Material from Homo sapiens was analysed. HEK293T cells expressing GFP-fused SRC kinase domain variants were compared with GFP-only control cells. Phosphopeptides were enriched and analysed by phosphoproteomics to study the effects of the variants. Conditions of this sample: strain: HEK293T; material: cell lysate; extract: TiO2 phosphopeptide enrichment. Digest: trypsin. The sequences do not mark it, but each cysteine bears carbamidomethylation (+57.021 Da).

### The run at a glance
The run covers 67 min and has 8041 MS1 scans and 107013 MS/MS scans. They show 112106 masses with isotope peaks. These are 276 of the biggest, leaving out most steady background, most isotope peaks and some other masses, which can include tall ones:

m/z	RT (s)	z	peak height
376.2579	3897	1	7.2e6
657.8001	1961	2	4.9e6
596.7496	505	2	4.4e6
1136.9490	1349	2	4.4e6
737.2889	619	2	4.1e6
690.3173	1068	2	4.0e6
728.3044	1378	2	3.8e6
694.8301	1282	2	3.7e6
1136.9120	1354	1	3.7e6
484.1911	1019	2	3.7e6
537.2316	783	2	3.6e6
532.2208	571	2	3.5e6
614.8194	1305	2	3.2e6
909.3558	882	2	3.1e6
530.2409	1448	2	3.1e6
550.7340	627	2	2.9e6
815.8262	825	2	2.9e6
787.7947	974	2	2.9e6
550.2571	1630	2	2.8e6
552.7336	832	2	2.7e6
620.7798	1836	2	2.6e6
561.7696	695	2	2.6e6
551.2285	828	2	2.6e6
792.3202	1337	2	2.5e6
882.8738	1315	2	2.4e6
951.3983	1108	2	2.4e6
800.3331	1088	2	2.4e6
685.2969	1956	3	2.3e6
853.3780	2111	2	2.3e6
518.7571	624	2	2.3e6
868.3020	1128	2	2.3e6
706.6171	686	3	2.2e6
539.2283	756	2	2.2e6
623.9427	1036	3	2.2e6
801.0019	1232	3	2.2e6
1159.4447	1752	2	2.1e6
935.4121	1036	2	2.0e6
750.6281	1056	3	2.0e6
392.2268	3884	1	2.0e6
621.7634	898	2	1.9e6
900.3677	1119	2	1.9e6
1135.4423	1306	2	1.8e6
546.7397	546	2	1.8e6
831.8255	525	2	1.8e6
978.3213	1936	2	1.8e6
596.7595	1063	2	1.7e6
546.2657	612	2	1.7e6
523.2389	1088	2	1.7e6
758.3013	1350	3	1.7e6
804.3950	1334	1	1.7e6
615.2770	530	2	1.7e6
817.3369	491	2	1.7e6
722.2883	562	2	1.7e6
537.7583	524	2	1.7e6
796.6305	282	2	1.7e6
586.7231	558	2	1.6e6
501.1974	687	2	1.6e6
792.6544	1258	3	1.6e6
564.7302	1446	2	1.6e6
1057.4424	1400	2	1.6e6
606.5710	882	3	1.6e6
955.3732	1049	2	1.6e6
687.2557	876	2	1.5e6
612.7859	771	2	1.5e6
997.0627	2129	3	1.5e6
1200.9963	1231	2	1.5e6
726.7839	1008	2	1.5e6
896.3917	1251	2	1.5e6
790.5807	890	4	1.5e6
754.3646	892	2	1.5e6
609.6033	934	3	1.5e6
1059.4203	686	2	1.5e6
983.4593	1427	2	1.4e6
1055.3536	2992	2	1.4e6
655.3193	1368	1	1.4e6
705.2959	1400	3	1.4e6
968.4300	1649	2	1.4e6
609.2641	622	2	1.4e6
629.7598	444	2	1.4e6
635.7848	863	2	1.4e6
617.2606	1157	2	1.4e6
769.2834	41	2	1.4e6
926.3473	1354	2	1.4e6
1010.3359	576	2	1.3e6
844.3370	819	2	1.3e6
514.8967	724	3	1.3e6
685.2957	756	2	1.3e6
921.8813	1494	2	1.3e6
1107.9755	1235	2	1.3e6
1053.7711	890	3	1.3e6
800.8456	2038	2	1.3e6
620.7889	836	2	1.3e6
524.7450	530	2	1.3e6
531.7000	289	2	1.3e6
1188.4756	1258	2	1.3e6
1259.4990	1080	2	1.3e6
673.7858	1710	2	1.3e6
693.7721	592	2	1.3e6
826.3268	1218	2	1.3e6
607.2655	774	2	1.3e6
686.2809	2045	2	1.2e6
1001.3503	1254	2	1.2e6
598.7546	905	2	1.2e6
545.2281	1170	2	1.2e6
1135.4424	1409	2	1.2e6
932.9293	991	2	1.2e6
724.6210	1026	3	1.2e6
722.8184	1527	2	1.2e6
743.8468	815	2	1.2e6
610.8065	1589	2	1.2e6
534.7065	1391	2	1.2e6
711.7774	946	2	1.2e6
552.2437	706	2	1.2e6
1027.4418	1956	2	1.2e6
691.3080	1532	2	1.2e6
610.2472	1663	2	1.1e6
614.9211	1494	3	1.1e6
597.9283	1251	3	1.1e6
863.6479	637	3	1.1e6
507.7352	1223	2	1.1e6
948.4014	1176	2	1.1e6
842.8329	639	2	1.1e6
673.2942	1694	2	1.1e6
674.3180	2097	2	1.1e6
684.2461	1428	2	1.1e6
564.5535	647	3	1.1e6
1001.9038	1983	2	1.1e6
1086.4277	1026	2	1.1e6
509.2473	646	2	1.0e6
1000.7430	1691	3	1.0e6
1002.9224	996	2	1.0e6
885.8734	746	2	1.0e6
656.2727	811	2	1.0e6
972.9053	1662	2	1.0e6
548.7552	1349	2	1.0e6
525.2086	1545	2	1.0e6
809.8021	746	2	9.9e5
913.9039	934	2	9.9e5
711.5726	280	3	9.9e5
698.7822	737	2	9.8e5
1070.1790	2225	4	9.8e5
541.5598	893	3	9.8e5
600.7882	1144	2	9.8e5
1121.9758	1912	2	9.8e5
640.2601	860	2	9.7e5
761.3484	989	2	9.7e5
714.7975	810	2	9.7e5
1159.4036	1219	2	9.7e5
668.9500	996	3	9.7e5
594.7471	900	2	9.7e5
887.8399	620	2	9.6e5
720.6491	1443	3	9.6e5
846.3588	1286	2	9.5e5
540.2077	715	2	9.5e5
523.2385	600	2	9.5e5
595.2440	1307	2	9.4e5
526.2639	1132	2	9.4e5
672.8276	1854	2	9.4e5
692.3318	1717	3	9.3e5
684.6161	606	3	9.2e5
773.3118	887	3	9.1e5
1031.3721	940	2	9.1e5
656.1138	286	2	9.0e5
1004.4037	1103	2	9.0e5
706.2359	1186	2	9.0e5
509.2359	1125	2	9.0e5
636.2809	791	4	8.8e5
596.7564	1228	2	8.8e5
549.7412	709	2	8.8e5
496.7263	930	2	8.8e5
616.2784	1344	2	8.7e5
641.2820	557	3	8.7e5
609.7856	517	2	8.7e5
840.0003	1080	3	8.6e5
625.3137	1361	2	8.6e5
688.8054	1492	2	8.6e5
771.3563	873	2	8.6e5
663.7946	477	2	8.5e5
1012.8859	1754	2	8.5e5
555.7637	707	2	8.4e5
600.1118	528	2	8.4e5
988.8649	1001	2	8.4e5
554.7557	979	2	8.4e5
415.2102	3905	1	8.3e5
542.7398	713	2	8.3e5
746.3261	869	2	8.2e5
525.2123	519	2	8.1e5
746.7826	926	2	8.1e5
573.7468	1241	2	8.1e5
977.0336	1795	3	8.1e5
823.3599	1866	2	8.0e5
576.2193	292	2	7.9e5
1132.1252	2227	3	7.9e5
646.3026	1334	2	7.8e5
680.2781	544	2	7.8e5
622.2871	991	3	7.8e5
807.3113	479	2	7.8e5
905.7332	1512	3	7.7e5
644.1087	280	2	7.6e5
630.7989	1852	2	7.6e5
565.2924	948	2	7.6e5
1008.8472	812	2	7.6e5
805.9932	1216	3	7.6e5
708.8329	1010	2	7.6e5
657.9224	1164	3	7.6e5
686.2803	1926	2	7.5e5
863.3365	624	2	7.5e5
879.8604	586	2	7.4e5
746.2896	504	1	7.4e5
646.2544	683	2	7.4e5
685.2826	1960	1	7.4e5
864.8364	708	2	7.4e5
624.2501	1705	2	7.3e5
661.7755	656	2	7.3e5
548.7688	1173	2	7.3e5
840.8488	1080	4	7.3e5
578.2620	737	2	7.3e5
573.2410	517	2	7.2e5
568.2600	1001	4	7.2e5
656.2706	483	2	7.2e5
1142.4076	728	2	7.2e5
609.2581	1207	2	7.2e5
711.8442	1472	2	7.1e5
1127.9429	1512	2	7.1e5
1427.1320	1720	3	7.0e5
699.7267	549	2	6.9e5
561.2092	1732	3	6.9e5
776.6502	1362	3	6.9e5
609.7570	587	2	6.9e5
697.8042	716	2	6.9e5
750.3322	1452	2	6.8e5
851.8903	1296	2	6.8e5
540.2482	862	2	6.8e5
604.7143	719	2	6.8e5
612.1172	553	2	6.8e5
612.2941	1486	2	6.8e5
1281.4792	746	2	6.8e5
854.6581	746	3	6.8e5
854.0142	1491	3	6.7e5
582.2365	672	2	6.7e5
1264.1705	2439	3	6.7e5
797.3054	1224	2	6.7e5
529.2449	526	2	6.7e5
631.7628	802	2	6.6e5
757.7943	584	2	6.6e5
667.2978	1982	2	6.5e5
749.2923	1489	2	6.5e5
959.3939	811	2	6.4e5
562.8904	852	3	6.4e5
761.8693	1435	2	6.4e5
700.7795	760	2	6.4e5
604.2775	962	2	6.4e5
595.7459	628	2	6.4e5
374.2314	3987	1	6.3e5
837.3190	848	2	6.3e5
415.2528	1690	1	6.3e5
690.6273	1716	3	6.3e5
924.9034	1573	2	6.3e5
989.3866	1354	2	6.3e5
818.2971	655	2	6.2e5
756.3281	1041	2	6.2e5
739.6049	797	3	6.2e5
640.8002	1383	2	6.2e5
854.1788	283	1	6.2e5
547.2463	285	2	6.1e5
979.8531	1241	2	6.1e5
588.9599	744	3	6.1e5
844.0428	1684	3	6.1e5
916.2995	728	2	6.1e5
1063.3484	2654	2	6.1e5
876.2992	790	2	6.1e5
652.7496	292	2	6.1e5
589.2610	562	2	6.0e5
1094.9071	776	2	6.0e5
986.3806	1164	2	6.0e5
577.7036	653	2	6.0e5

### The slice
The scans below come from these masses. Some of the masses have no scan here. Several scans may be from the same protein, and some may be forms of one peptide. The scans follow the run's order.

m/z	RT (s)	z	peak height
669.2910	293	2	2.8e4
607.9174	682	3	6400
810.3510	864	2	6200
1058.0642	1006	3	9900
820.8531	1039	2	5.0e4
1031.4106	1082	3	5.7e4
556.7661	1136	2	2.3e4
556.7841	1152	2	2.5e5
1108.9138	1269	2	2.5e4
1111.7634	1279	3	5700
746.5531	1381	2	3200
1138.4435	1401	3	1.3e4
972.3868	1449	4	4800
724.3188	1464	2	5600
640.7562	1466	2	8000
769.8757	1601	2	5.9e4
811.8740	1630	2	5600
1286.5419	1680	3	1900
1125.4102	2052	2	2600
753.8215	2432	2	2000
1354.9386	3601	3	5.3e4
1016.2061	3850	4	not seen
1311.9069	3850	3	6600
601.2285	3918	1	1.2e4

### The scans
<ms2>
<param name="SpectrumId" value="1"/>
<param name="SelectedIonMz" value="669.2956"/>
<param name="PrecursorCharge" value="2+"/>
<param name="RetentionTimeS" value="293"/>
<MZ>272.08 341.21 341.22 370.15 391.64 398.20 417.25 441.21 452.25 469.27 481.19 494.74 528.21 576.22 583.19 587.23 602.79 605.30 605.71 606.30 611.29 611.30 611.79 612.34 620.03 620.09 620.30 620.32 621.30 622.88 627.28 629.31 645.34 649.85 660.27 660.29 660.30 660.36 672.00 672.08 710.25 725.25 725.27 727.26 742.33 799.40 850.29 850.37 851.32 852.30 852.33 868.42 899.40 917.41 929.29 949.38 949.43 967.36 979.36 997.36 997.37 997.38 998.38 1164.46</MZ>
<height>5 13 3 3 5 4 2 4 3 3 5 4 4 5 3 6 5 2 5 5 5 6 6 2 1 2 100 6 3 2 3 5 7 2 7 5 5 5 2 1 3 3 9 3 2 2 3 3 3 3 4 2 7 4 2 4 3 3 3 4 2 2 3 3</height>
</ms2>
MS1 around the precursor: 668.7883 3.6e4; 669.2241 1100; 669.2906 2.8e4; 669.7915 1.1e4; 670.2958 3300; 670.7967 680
Interpreted peaks:
- 341.22: y3 +PPK
- 469.27: y4 +Q
- 799.40: y8
- 725.27: b6
- 391.64: b7++ +G
- 997.37: b9 +SQ
- 452.25: y4-NH3
- 868.42: y9-H3PO4
- 949.38: y9-NH3
- 1164.46: y11-NH3
- 441.21: b4-H3PO4
- 627.28: b6-H3PO4
- 851.32: b8-H2O
- 852.30: b8-NH3
- 899.40: b9-H3PO4
- 979.36: b9-H2O
- 587.23: b11-H2O++
- 620.30: precursor-H3PO4++
- 660.29: precursor-H2O++
Top hit: RQSS[Phospho]ADGSQPPK (confidence 0.80); alternatively RQS[Phospho]SADGSQPPK (confidence 0.20)
These differ only in where the modification sits.
Protein: Retinoblastoma-binding protein 5 (RBBP5, Q15291)

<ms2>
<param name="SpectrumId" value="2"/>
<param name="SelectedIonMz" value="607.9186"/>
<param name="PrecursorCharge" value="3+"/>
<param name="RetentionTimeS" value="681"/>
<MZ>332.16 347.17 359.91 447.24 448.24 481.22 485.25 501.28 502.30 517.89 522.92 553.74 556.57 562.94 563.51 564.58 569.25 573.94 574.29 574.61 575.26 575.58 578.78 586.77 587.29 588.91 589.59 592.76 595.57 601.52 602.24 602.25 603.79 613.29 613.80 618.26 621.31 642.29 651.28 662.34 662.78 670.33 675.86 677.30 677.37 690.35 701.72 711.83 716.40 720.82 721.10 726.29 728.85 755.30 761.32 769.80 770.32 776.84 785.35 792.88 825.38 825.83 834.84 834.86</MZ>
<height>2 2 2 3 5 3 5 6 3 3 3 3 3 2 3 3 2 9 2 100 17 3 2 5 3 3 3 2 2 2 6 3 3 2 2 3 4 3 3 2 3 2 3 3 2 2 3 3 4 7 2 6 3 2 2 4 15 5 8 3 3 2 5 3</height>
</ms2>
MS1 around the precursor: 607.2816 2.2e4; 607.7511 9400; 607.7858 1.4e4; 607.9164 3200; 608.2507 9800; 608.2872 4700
Interpreted peaks:
- 553.74: y9++
- 618.26: y10++ +E
- 726.29: y12++ +ES
- 769.80: y13++ +S
- 588.91: y15+++ +PE
- 447.24: y8-H3PO4++
- 677.30: y12-H3PO4++
- 720.82: y13-H3PO4++
- 785.35: y14-H3PO4++
- 825.83: y14-NH3++
- 575.26: precursor-H3PO4+++
- 602.24: precursor-NH3+++
Top hit: GPESESEDHRAS[Phospho]GEVR (confidence 0.90)
Protein: DNA-dependent protein kinase catalytic subunit (PRKDC, P78527)

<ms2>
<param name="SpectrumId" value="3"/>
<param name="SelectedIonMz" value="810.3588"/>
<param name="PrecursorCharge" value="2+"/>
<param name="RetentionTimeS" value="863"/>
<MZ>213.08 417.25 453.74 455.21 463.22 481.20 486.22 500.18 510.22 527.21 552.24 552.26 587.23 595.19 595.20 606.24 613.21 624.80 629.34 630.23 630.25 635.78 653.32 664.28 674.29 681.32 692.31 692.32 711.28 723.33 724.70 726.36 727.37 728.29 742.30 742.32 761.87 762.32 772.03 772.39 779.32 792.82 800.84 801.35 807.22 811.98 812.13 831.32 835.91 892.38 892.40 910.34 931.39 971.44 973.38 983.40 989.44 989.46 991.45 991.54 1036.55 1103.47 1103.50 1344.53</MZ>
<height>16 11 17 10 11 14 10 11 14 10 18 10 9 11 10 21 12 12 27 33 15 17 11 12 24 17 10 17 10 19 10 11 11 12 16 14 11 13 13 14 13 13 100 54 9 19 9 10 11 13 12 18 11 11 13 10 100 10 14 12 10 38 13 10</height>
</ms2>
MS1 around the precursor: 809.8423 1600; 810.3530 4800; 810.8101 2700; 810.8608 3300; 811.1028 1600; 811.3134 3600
Interpreted peaks:
- 417.25: y3 +NRK
- 629.34: y5 +PD
- 681.32: y13++
- 527.21: b6
- 723.33: b8 +PV
- 606.24: b7-H2O
- 973.38: b10-H2O
- 728.29: b14-H2O++
- 801.35: precursor-H2O++
Top hit: EEGGPGPVST[Phospho]PDNRK (confidence 0.60); alternatively EEGGPGPVS[Phospho]TPDNRK (confidence 0.30)
These differ only in where the modification sits.
Protein: E3 ubiquitin-protein ligase BRE1B (RNF40, O75150)

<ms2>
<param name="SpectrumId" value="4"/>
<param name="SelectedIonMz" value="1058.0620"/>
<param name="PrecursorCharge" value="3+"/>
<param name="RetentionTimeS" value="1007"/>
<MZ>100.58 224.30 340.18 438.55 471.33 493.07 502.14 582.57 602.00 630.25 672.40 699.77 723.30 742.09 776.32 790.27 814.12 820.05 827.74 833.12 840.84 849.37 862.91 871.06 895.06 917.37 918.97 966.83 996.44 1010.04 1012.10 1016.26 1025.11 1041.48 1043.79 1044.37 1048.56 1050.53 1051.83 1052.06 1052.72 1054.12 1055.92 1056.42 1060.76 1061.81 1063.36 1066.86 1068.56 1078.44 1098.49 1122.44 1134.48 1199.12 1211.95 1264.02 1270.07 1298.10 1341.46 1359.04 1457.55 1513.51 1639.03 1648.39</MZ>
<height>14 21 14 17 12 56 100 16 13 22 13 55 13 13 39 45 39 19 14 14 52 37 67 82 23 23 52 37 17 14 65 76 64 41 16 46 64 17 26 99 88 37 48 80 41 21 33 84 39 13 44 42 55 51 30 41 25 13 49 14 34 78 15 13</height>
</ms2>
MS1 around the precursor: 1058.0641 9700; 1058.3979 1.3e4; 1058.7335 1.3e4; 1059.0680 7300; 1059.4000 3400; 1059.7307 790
Interpreted peaks:
- 1041.48: y12
- 1098.49: y13 +G
- 699.77: y15++ +GY[Phospho]
- 917.37: y20++
- 1055.92: y22++ +YN
- 1264.02: y28++
- 1513.51: b33++
- 1044.37: b12-H2O
- 1052.06: precursor-H2O+++
- 1056.42: y22++ isotope
Top hit: SGGNSY[Phospho]GSGGASYNPGSHGGY[Phospho]GGGSGGGSSYQGK (confidence 0.45)
Protein: Interleukin enhancer-binding factor 3 (ILF3, Q12906), if the peptide is right

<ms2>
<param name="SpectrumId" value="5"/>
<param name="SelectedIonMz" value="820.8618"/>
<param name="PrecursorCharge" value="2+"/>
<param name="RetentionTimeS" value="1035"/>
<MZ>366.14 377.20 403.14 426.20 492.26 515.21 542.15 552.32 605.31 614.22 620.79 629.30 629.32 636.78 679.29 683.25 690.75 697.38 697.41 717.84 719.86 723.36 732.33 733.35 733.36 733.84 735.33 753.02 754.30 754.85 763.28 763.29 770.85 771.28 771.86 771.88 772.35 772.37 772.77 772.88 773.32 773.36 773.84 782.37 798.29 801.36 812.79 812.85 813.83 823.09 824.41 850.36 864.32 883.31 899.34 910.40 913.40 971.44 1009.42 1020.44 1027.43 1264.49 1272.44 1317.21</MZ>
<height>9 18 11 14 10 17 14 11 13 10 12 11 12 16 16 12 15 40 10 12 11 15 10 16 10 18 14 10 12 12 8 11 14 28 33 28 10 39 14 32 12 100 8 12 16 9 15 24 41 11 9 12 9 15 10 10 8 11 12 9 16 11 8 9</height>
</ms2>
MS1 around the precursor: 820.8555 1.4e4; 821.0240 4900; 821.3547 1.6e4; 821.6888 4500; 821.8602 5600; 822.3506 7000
Interpreted peaks:
- 377.20: y3 +TEK
- 732.33: y6 +PEE
- 899.34: y7 +S[Phospho]
- 1027.43: y8 +K
- 515.21: b5
- 1264.49: b11
- 801.36: y7-H3PO4
- 1009.42: y8-H2O
- 629.30: y11-H3PO4++
- 771.86: precursor-H3PO4++
- 772.37: precursor-H3PO4++ isotope
Top hit: GDIDNVKS[Phospho]PEETEK (confidence 0.90)
Protein: Nucleosome-remodeling factor subunit BPTF (BPTF, Q12830)

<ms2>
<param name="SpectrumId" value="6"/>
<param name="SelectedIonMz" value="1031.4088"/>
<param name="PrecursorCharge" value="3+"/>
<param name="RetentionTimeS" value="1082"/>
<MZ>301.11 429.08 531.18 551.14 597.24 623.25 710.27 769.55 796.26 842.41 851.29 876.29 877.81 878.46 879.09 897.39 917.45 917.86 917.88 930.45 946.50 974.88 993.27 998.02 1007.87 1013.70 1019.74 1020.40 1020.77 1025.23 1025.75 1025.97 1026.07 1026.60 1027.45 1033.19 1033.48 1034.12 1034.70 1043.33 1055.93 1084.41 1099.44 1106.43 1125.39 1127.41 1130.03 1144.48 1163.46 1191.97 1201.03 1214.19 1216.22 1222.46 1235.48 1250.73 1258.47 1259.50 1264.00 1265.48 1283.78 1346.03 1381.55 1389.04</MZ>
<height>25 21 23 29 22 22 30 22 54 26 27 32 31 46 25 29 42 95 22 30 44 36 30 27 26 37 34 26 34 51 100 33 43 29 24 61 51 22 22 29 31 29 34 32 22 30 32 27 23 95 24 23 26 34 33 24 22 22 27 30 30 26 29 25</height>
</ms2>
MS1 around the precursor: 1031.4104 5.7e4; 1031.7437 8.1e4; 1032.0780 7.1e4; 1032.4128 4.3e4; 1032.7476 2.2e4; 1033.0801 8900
Interpreted peaks:
- 1055.93: y22++
- 1099.44: y23++ +S
- 1163.46: y25++ +GA
- 1191.97: y26++ +G
- 1235.48: y27++ +S
- 1264.00: y28++ +G
- 1389.04: y30++ +SY
- 623.25: b7
- 710.27: b8 +S
- 1259.50: b14
- 1025.75: precursor-NH3+++
Top hit: SGGNSYGSGGASYNPGSHGGY[Phospho]GGGSGGGSSYQGK (confidence 0.25); alternatively SGGNSYGSGGASYNPGSHGGYGGGSGGGSSY[Phospho]QGK (confidence 0.20); alternatively SGGNSYGSGGASY[Phospho]NPGSHGGYGGGSGGGSSYQGK (confidence 0.10)
These differ only in where the modification sits.
Protein: Interleukin enhancer-binding factor 3 (ILF3, Q12906), if the peptide is right

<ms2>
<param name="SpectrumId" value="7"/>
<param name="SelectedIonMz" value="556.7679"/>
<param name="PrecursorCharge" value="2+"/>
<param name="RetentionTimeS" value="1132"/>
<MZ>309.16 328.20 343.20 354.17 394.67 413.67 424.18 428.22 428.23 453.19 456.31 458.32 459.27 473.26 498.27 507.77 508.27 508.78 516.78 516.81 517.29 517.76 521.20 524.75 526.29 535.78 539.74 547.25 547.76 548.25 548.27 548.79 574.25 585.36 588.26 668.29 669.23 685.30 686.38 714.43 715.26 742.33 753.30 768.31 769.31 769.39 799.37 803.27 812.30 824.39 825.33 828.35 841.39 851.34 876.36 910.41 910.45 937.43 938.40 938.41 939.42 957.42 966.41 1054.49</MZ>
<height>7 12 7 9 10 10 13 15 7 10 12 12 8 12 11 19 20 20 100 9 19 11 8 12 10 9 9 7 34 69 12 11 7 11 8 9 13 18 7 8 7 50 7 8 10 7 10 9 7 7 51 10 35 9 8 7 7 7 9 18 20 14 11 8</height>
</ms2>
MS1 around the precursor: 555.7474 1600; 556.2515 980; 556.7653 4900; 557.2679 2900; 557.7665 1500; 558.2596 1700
Interpreted peaks:
- 588.26: y4
- 685.30: y5 +P
- 742.33: y6 +G
- 841.39: y7 +V
- 428.23: b4
- 768.31: b6 +PY[Phospho]
- 825.33: b7 +G
- 938.41: b8 +I
- 328.20: y3-NH3
- 668.29: y5-NH3
- 824.39: y7-NH3
- 354.17: b3-NH3
- 343.20: a3
- 507.77: precursor-H3PO4++
- 547.76: precursor-H2O++
- 548.25: precursor-NH3++
- 508.27: precursor-H3PO4++ isotope
- 939.42: b8 isotope
Top hit: RDVGPY[Phospho]GIR (confidence 0.99)
Protein: Nucleosome-remodeling factor subunit BPTF (BPTF, Q12830)

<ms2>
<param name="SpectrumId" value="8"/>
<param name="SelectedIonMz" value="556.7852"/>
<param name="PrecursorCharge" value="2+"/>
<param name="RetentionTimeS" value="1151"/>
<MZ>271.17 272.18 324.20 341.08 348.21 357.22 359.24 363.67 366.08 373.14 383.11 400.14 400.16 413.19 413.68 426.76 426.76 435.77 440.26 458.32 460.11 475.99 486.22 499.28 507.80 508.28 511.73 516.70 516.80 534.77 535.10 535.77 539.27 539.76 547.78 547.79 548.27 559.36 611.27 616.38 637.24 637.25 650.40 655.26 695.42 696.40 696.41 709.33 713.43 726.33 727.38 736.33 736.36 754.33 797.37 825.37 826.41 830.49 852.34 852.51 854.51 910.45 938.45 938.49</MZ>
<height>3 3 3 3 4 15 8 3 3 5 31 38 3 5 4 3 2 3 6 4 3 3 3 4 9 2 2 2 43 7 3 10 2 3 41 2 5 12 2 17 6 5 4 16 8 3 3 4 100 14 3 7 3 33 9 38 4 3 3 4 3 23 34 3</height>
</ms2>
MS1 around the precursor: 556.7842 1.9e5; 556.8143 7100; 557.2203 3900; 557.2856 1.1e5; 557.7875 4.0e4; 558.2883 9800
Interpreted peaks:
- 359.24: y3 +ALR
- 458.32: y4 +V
- 559.36: y5 +T
- 616.38: y6 +G
- 713.43: y7 +P
- 357.22: y7++
- 400.14: b2 +Y[Phospho]R
- 655.26: b5 +PGT
- 754.33: b6 +V
- 825.37: b7 +A
- 413.19: b7++
- 938.45: b8 +L
- 271.17: y2-NH3
- 695.42: y7-H2O
- 696.40: y7-NH3
- 348.21: y7-H2O++
- 852.51: y8-NH3
- 426.76: y8-NH3++
- 383.11: b2-NH3
- 637.25: b5-H2O
- 736.33: b6-H2O
- 726.33: a6
- 797.37: a7
- 910.45: a8
- 507.80: precursor-H3PO4++
- 547.78: precursor-H2O++
- 548.27: precursor-NH3++
Top hit: Y[Phospho]RPGTVALR (confidence 0.99)
Protein: Histone H3-7 (H3-7, Q5TEC6) (or a close relative)

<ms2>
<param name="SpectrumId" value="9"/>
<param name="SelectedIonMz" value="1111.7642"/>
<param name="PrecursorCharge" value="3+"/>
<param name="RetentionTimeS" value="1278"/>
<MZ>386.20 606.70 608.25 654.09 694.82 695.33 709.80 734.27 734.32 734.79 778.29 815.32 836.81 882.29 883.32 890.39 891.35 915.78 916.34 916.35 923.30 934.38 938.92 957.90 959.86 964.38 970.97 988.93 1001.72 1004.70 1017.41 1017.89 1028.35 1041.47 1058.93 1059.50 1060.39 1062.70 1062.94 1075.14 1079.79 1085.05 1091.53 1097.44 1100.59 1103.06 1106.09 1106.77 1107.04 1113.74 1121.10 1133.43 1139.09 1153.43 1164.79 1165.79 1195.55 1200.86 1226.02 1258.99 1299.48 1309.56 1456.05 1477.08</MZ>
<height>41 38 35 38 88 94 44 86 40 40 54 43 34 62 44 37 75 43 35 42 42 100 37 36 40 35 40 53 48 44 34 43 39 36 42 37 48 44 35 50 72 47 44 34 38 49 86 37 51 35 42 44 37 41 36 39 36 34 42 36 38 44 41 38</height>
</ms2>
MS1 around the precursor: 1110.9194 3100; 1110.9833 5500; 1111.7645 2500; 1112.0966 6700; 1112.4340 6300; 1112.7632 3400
Interpreted peaks:
- 883.32: y6
- 734.27: y14++
- 916.35: y17++ +YNS
- 959.86: y18++ +S
- 1060.39: y20++ +SN
- 964.38: b9
- 1133.43: y21-NH3++
- 1058.93: b21-H2O++
- 1106.09: precursor-NH3+++
Top hit: GYNHGQGSYSYSNSYNSPGGGGGSDYNY[Phospho]ESK (confidence 0.30); alternatively GYNHGQGSYSYSNSYNSPGGGGGSDY[Phospho]NYESK (confidence 0.25)
These differ only in where the modification sits.
Protein: Interleukin enhancer-binding factor 3 (ILF3, Q12906), if the peptide is right

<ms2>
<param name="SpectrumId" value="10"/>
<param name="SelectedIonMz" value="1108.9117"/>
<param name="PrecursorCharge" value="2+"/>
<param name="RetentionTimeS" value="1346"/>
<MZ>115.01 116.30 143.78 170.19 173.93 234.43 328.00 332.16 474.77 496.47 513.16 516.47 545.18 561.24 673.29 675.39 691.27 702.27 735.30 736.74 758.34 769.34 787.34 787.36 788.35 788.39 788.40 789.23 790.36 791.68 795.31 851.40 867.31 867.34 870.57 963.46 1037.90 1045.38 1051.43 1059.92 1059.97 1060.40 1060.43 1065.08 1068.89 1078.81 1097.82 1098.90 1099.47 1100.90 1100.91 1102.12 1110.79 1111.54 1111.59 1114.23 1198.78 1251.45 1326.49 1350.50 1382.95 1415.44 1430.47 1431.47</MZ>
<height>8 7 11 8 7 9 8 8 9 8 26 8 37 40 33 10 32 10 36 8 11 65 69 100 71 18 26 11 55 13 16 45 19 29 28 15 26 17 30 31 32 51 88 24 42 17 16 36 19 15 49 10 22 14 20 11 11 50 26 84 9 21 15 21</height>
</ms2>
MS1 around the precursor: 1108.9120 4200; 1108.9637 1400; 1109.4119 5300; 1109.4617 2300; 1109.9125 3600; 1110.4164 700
Interpreted peaks:
- 867.31: y7
- 1326.49: y11
- 1251.45: b12
- 1350.50: b13 +V
- 769.34: y7-H3PO4
- 1059.92: precursor-H3PO4++
Top hit: GSSEQAESDNMDVPPEDDS[Phospho]K (confidence 0.60)
Protein: Interleukin enhancer-binding factor 3 (ILF3, Q12906), if the peptide is right

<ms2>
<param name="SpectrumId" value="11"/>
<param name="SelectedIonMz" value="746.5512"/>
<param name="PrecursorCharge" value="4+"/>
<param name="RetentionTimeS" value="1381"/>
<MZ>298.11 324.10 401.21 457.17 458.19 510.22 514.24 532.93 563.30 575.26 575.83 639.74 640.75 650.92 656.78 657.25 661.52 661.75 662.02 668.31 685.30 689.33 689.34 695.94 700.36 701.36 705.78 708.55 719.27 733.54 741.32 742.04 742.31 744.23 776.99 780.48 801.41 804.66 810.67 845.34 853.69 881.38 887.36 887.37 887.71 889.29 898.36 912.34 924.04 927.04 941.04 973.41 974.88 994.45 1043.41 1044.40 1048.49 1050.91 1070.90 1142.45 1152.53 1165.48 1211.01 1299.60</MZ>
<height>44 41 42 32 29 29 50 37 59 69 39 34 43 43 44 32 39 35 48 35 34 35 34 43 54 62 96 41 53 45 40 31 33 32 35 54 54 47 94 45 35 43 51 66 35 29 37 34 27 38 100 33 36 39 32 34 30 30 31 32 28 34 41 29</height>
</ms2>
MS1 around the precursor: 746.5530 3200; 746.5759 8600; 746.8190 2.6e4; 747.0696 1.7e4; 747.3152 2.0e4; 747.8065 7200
Interpreted peaks:
- 563.30: y5
- 700.36: y6 +H
- 801.41: y7 +T
- 401.21: y7++
- 845.34: y15++
- 974.88: y18++ +GDS
- 1043.41: y19++ +H
- 695.94: y19+++
- 776.99: y22+++ +SGV
- 810.67: y23+++ +T
- 853.69: y24+++ +E
- 887.37: y25+++ +T
- 705.78: y26++++ +C
- 324.10: b2 +YC
- 898.36: b8
- 742.04: precursor-H2O++++
Top hit: YCTETSGVHGDSPY[Phospho]GSGTMDTHSLESK (confidence 0.85)
Protein: Supervillin (SVIL, O95425)

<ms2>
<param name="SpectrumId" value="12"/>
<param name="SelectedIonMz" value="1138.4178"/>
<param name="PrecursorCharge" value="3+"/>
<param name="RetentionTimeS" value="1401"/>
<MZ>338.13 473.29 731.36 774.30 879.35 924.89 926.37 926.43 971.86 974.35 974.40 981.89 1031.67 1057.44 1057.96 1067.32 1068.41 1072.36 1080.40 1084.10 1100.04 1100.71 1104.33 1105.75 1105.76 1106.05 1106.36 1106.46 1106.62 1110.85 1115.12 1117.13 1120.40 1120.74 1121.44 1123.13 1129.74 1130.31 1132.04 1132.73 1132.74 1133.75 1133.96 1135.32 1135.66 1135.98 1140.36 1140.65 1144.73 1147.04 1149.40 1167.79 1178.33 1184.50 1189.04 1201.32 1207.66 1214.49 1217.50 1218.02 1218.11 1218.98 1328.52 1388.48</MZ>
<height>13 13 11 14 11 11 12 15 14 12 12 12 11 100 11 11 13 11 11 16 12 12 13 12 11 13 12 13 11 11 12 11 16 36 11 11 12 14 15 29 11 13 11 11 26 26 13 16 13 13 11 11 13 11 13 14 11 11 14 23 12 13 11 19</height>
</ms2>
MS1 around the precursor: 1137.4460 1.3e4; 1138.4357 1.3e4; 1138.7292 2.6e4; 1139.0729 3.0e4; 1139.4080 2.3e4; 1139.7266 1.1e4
Interpreted peaks: nothing assigned
Top hit: no confident match

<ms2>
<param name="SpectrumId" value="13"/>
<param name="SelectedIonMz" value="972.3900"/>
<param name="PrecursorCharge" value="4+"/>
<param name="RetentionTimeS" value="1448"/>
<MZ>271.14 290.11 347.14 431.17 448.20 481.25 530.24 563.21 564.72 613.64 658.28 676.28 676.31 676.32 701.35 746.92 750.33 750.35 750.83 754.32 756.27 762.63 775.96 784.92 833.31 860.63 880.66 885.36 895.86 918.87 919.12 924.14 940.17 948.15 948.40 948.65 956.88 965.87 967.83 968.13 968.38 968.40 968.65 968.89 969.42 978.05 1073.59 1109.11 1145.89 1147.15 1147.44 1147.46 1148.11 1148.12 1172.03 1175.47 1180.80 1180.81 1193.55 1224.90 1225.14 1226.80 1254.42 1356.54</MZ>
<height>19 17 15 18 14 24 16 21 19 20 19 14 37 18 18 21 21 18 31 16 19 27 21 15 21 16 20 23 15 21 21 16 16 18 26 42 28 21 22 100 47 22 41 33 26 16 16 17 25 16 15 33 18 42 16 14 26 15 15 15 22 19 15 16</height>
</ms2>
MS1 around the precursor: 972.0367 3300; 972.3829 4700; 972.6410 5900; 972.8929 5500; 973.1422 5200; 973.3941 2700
Interpreted peaks:
- 969.42: y18++
- 1180.80: y31+++
- 347.14: b4
- 563.21: b6 +TD
- 676.31: b7 +L
- 658.28: b7-H2O
- 968.13: precursor-NH3++++
- 968.38: precursor-NH3++++ isotope
Top hit: GGTMTDLDEQEDES[Phospho]METTGKDEDENSTGNKGEQTK (confidence 0.20); alternatively GGTMTDLDEQEDESMETTGKDEDENSTGNKGEQT[Phospho]K (confidence 0.05); alternatively GGTMTDLDEQEDESMETTGKDEDENS[Phospho]TGNKGEQTK (confidence 0.05)
These differ only in where the modification sits.
Protein: SWI/SNF complex subunit SMARCC2 (SMARCC2, Q8TAQ2), if the peptide is right

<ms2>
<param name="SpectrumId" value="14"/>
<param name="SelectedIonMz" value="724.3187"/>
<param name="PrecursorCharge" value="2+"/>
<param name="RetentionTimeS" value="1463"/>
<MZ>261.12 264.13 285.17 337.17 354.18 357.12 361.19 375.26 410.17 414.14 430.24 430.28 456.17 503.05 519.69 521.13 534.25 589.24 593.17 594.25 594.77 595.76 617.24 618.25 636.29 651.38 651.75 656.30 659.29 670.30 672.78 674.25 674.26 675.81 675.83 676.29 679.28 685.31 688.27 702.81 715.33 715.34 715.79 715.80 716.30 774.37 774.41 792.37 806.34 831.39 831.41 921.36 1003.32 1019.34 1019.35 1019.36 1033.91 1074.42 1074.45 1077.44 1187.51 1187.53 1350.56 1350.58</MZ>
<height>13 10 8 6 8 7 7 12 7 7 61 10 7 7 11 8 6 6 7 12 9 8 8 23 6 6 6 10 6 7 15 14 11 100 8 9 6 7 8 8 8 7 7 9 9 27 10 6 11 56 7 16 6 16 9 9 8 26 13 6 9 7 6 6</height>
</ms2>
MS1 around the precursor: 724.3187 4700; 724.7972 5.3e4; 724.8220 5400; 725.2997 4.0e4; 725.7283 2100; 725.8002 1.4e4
Interpreted peaks:
- 361.19: y3 +GER
- 774.37: y7
- 831.39: y8 +G
- 1074.42: y9 +Y[Phospho]
- 1187.51: y10 +I
- 594.25: y10++
- 1350.56: y11 +Y
- 261.12: b2 +PY
- 617.24: b4 +IY[Phospho]
- 674.25: b5 +G
- 589.24: a4
- 715.80: precursor-NH3++
- 414.14: IY[Phospho]G internal
- 716.30: precursor-NH3++ isotope
Top hit: PYIY[Phospho]GPTSQGER (confidence 0.99)
Protein: General transcription and DNA repair factor IIH helicase/translocase subunit XPB (ERCC3, P19447)

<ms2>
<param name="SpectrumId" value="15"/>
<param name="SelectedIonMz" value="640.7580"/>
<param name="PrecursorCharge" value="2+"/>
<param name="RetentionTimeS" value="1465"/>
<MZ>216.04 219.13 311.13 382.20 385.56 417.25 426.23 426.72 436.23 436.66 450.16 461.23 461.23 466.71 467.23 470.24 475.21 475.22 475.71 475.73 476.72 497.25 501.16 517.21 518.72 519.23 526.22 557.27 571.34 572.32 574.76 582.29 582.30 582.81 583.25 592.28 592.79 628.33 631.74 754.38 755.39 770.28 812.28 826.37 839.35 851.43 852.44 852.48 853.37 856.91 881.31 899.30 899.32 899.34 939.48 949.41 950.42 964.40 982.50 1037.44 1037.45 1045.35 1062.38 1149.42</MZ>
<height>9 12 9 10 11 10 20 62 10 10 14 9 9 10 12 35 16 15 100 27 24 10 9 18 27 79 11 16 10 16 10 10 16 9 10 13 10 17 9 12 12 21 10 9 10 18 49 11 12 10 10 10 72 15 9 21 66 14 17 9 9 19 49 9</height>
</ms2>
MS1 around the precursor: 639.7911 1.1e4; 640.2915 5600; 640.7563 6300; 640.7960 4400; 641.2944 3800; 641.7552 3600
Interpreted peaks:
- 382.20: y3 +YSL
- 770.28: b7
- 899.32: b8 +E
- 450.16: b8++
- 1062.38: b9 +Y
- 1149.42: b10 +S
- 881.31: b8-H2O
- 964.40: b9-H3PO4
- 1045.35: b9-NH3
- 526.22: b10-H3PO4++
- 631.74: precursor-H2O++
Top hit: KSDSS[Phospho]GQEYSL (confidence 0.40); alternatively KSDS[Phospho]SGQEYSL (confidence 0.35); alternatively KS[Phospho]DSSGQEYSL (confidence 0.15)
These differ only in where the modification sits.
Protein: BTB/POZ domain-containing protein KCTD3 (KCTD3, Q9Y597)

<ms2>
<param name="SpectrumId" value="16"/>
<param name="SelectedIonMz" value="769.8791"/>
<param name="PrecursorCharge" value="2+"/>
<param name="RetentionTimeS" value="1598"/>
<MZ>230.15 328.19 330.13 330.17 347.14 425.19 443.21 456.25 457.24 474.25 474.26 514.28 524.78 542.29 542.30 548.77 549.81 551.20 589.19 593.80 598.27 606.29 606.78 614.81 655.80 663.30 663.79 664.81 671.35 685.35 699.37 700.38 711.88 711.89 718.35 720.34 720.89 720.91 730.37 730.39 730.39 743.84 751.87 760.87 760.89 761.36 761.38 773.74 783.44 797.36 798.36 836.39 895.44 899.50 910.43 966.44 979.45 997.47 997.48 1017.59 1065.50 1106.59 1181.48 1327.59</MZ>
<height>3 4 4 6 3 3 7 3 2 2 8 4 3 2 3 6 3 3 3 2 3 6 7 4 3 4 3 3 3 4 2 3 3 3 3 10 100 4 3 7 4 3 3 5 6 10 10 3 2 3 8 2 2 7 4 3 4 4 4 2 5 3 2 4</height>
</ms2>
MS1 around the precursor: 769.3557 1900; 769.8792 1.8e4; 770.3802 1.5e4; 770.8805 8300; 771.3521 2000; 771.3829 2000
Interpreted peaks:
- 474.26: y4
- 797.36: y6 +RS[Phospho]
- 910.43: y7 +I
- 997.47: y8 +S
- 548.77: y9++ +V
- 606.29: y10++ +D
- 663.79: y11++ +D
- 720.34: y12++ +L
- 328.19: b3 +VLD
- 443.21: b4 +D
- 1065.50: b9
- 230.15: y2-H2O
- 456.25: y4-H2O
- 457.24: y4-NH3
- 699.37: y6-H3PO4
- 899.50: y8-H3PO4
- 979.45: y8-H2O
- 614.81: y11-H3PO4++
- 671.35: y12-H3PO4++
- 720.89: precursor-H3PO4++
- 760.87: precursor-H2O++
- 761.36: precursor-NH3++
- 330.13: DDV internal
- 606.78: y10++ isotope
Top hit: VLDDVSIRS[Phospho]PETK (confidence 0.95)
Protein: Nucleosome-remodeling factor subunit BPTF (BPTF, Q12830)

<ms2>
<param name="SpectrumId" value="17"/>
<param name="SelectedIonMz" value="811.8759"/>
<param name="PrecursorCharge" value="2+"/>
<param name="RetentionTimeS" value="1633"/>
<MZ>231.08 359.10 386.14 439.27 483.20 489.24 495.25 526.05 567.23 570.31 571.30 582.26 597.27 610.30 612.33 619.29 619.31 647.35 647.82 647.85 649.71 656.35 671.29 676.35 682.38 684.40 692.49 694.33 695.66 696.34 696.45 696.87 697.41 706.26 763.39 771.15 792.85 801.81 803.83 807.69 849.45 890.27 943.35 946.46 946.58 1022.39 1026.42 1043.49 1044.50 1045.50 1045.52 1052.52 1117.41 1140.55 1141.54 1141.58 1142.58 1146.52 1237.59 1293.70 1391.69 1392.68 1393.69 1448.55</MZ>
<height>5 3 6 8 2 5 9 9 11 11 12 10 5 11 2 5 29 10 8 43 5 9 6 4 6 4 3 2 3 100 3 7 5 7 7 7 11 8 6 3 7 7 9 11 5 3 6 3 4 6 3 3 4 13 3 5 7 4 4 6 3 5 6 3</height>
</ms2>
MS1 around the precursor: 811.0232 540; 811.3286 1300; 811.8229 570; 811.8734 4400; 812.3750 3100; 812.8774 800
Interpreted peaks:
- 682.38: y6
- 946.46: y8 +PS[Phospho]
- 1043.49: y9 +P
- 1140.55: y10 +P
- 1237.59: y11 +P
- 619.31: y11++
- 647.82: y12++ +G
- 1391.69: y13 +P
- 696.34: y13++
- 483.20: b5
- 439.27: y4-NH3
- 570.31: y11-H3PO4++
- 610.30: y11-H2O++
- 1293.70: y13-H3PO4
- 647.35: y13-H3PO4++
- 1392.68: y13 isotope
- 1393.69: y13 2nd isotope
Top hit: ACPGPPPPS[Phospho]PEPLAR (confidence 0.99)
Protein: Bcl-2-like protein 12 (BCL2L12, Q9HB09)

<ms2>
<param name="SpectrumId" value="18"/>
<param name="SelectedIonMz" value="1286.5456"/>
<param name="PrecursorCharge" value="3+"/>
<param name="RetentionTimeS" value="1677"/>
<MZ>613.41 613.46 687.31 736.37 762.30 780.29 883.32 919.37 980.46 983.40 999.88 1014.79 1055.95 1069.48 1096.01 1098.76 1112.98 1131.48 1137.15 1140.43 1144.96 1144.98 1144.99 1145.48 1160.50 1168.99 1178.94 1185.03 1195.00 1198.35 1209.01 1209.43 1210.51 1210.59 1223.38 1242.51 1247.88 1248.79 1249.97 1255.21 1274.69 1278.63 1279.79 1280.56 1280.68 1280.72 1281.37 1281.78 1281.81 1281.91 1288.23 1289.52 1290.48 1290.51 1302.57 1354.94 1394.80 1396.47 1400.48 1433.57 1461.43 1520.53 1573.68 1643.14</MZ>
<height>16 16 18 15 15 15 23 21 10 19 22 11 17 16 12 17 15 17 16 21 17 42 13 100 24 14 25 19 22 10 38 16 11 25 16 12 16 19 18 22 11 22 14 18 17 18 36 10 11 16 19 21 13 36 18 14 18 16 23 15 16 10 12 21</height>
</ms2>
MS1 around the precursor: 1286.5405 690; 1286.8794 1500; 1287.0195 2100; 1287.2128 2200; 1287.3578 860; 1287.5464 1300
Interpreted peaks:
- 1433.57: y13
- 1144.98: y21++
- 1209.01: y22++ +Q
- 780.29: b7
- 1140.43: b11
- 1242.51: y11-NH3
- 1096.01: y21-H3PO4++
- 1280.56: precursor-H2O+++
- 1145.48: y21++ isotope
Top hit: TCESSNTSATTTSIQPNLENSNSSSELNS[Phospho]SQSESAK (confidence 0.15); alternatively TCESSNTSATTTSIQPNLENSNSSSELNSS[Phospho]QSESAK (confidence 0.15); alternatively TCESSNTSATTTSIQPNLENSNSSSELNSSQS[Phospho]ESAK (confidence 0.10); alternatively TCESSNTSATTTSIQPNLENSNSSSELNSSQSES[Phospho]AK (confidence 0.05)
These differ only in where the modification sits.
Protein: Nucleosome-remodeling factor subunit BPTF (BPTF, Q12830), if the peptide is right

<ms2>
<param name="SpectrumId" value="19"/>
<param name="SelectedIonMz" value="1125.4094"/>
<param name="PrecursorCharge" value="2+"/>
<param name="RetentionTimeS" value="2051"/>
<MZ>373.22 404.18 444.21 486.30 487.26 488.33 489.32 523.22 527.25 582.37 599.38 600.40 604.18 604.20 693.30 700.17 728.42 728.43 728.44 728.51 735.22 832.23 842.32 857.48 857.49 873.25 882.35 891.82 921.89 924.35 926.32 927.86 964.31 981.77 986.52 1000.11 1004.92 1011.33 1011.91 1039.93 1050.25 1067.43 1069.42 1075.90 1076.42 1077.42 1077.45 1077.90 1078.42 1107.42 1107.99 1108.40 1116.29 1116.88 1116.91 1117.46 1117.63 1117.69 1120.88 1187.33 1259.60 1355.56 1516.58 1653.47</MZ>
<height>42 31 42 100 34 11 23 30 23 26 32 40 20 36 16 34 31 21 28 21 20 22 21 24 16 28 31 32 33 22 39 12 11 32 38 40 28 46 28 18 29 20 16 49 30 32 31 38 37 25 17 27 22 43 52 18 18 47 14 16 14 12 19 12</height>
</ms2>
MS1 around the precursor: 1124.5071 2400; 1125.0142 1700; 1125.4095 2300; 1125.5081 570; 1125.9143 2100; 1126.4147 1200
Interpreted peaks:
- 486.30: y4
- 599.38: y5 +L
- 728.43: y6 +E
- 857.48: y7 +E
- 986.52: y8 +E
- 1355.56: y11 +SDS[Phospho]
- 735.22: b6
- 582.37: y5-NH3
- 1076.42: precursor-H3PO4++
- 1116.91: precursor-NH3++
Top hit: QDCCGNCSDS[Phospho]EEELPTRL (confidence 0.55); alternatively QDCCGNCS[Phospho]DSEEELPTRL (confidence 0.35)
These differ only in where the modification sits.
Protein: G protein-coupled receptor kinase 6 (GRK6, P43250)

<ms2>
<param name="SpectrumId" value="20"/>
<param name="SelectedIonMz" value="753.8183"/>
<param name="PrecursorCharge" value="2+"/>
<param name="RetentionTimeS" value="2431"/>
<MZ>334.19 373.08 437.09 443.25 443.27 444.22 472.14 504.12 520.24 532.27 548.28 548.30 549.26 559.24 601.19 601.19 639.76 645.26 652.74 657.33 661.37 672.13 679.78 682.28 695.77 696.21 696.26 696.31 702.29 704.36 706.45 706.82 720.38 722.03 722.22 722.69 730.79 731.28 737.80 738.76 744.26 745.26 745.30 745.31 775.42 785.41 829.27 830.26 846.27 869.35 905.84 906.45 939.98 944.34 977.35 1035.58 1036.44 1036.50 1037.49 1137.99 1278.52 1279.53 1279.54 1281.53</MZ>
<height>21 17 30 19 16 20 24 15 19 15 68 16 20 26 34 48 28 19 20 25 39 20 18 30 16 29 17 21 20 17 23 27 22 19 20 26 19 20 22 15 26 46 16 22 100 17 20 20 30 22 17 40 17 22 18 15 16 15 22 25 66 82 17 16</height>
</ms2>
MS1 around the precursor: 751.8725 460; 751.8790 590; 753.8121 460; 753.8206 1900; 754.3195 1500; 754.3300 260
Interpreted peaks:
- 548.28: y4
- 661.37: y5 +L
- 775.42: y6 +N
- 906.45: y7 +M
- 1278.52: y9 +Y[Phospho]E
- 639.76: y9++
- 696.31: y10++ +I
- 472.14: b3 +DIY[Phospho]
- 601.19: b4 +E
- 846.27: b6 +MN
- 745.31: precursor-NH3++
- 504.12: Y[Phospho]EM internal
- 1279.53: y9 isotope
Top hit: DIY[Phospho]EMNLSQWK (confidence 0.99)
Protein: Zinc finger protein 30 homolog (ZFP30, Q9Y2G7)

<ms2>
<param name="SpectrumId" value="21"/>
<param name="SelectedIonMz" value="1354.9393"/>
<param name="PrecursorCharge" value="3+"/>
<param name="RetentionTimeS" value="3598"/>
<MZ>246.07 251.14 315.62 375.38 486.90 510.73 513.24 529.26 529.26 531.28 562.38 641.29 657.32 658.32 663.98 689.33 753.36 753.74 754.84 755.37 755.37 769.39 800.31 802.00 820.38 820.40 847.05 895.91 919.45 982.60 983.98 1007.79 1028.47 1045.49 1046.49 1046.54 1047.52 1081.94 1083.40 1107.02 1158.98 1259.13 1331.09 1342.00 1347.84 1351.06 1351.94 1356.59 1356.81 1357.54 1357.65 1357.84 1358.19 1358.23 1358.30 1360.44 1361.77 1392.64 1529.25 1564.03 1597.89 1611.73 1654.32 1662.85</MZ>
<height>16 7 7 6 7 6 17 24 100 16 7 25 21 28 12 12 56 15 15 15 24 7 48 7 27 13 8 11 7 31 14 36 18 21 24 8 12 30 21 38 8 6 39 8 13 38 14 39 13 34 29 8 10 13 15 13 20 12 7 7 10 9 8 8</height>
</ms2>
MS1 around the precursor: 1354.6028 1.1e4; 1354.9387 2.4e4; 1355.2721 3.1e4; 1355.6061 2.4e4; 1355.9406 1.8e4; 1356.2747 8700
Interpreted peaks:
- 529.26: y5
- 657.32: y6 +Q
- 820.38: y7 +Y
- 1045.49: y9 +PQ
- 755.37: b6
- 1392.64: b11
- 753.36: b12++ +L
- 1028.47: y9-NH3
- 1046.49: b17-H2O++
- 658.32: y6 isotope
Top hit: KDPEERPTFEYLQSFLEDY[Phospho]FTATEPQYQPGENL with an M+1 precursor (confidence 0.35); alternatively KDPEERPTFEYLQSFLEDYFTAT[Phospho]EPQYQPGENL with an M+1 precursor (confidence 0.10); alternatively KDPEERPTFEYLQS[Phospho]FLEDYFTATEPQYQPGENL with an M+1 precursor (confidence 0.10); alternatively KDPEERPTFEYLQSFLEDYFT[Phospho]ATEPQYQPGENL with an M+1 precursor (confidence 0.05)
These differ only in where the modification sits.
Protein: Tyrosine-protein kinase Fyn (FYN, P06241), if the peptide is right

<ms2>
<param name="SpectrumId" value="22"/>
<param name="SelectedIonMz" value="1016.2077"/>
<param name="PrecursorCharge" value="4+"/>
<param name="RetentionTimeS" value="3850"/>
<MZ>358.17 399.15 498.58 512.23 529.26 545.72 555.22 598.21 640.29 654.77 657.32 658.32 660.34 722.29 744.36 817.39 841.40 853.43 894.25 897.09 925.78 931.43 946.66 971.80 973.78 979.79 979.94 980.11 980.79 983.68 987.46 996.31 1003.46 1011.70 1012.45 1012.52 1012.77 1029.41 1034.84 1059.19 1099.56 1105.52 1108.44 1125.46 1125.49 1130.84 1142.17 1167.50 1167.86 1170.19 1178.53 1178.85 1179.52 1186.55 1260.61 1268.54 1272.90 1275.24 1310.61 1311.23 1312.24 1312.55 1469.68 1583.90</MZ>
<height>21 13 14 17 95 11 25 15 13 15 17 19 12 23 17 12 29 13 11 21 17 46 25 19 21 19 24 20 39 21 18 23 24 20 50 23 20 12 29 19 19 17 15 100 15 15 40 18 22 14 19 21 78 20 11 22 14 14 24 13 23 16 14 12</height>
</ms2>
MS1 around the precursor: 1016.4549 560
Interpreted peaks:
- 529.26: y5
- 657.32: y6 +Q
- 1125.46: y9 +PQY[Phospho]
- 817.39: b13++
- 979.79: b24+++
- 1178.53: b28+++
- 1272.90: b31+++ +PGE
- 512.23: y5-NH3
- 640.29: y6-NH3
- 1108.44: y9-NH3
- 744.36: b12-H2O++
- 1011.70: precursor-H2O++++
Top hit: KDPEERPTFEYLQSFLEDYFTATEPQY[Phospho]QPGENL (confidence 0.60)
Protein: Tyrosine-protein kinase Fyn (FYN, P06241), if the peptide is right

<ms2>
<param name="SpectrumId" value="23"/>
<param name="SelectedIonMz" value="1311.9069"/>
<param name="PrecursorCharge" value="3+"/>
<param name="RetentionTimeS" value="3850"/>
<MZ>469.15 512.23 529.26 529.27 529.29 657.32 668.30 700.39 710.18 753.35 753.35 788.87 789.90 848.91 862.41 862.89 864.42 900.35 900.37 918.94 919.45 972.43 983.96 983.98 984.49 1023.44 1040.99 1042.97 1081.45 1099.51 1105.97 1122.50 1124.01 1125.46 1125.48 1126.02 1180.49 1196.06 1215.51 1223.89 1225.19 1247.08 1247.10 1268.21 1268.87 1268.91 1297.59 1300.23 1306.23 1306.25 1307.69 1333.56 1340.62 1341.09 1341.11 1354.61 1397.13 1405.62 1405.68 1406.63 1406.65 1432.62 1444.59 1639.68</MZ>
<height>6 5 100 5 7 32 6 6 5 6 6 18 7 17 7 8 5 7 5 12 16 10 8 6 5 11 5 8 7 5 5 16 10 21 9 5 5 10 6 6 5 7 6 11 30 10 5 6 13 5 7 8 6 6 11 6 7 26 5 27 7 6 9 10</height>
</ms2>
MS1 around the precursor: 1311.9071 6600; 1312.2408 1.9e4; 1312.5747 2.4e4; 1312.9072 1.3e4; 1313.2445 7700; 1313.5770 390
Interpreted peaks:
- 529.26: y5
- 657.32: y6 +Q
- 900.35: y7 +Y[Phospho]
- 1125.46: y9 +PQ
- 972.43: b8
- 753.35: b12++
- 1340.62: b22++
- 512.23: y5-NH3
- 1306.23: precursor-NH3+++
- 469.15: PQY[Phospho] internal
- 1341.11: b22++ isotope
Top hit: DPEERPTFEYLQSFLEDYFTATEPQY[Phospho]QPGENL (confidence 0.60)
Protein: Tyrosine-protein kinase Fyn (FYN, P06241), if the peptide is right

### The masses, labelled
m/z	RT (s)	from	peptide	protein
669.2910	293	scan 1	RQSS[Phospho]ADGSQPPK (site uncertain)	RBBP5
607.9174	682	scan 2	GPESESEDHRAS[Phospho]GEVR	PRKDC
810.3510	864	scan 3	EEGGPGPVST[Phospho]PDNRK (site uncertain)	RNF40
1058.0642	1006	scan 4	SGGNSY[Phospho]GSGGASYNPGSHGGY[Phospho]GGGSGGGSSYQGK (only a guess)	ILF3, if the peptide is right
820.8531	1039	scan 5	GDIDNVKS[Phospho]PEETEK	BPTF
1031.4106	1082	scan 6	SGGNSYGSGGASYNPGSHGGY[Phospho]GGGSGGGSSYQGK (only a guess)	ILF3, if the peptide is right
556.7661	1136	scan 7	RDVGPY[Phospho]GIR	BPTF
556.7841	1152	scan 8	Y[Phospho]RPGTVALR	H3-7 (or a close relative)
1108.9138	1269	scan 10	GSSEQAESDNMDVPPEDDS[Phospho]K (uncertain)	ILF3, if the peptide is right
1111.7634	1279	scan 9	GYNHGQGSYSYSNSYNSPGGGGGSDYNY[Phospho]ESK (only a guess)	ILF3, if the peptide is right
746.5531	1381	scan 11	YCTETSGVHGDSPY[Phospho]GSGTMDTHSLESK	SVIL
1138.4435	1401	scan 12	unassigned	-
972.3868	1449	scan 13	GGTMTDLDEQEDES[Phospho]METTGKDEDENSTGNKGEQTK (only a guess)	SMARCC2, if the peptide is right
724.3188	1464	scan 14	PYIY[Phospho]GPTSQGER	ERCC3
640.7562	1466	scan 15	KSDSS[Phospho]GQEYSL (site uncertain)	KCTD3
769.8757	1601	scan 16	VLDDVSIRS[Phospho]PETK	BPTF
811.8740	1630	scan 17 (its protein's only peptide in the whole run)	ACPGPPPPS[Phospho]PEPLAR	BCL2L12 (rests on one peptide)
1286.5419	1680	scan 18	TCESSNTSATTTSIQPNLENSNSSSELNS[Phospho]SQSESAK (only a guess)	BPTF, if the peptide is right
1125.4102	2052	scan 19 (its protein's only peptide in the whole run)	QDCCGNCSDS[Phospho]EEELPTRL (site uncertain)	GRK6 (rests on one peptide)
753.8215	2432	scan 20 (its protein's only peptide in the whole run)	DIY[Phospho]EMNLSQWK	ZFP30 (rests on one peptide)
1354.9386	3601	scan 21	KDPEERPTFEYLQSFLEDY[Phospho]FTATEPQYQPGENL with an M+1 precursor (only a guess)	FYN, if the peptide is right
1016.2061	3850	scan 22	KDPEERPTFEYLQSFLEDYFTATEPQY[Phospho]QPGENL (uncertain)	FYN, if the peptide is right
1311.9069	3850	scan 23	DPEERPTFEYLQSFLEDYFTATEPQY[Phospho]QPGENL (uncertain)	FYN, if the peptide is right
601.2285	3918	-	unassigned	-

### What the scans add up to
- Scans 5, 7 and 16: 3 peptides of Nucleosome-remodeling factor subunit BPTF (BPTF, Q12830). These scans cover residues 565-578, 1292-1304 and 1951-1959 of its 3046 residues. Scan 18 may belong here too.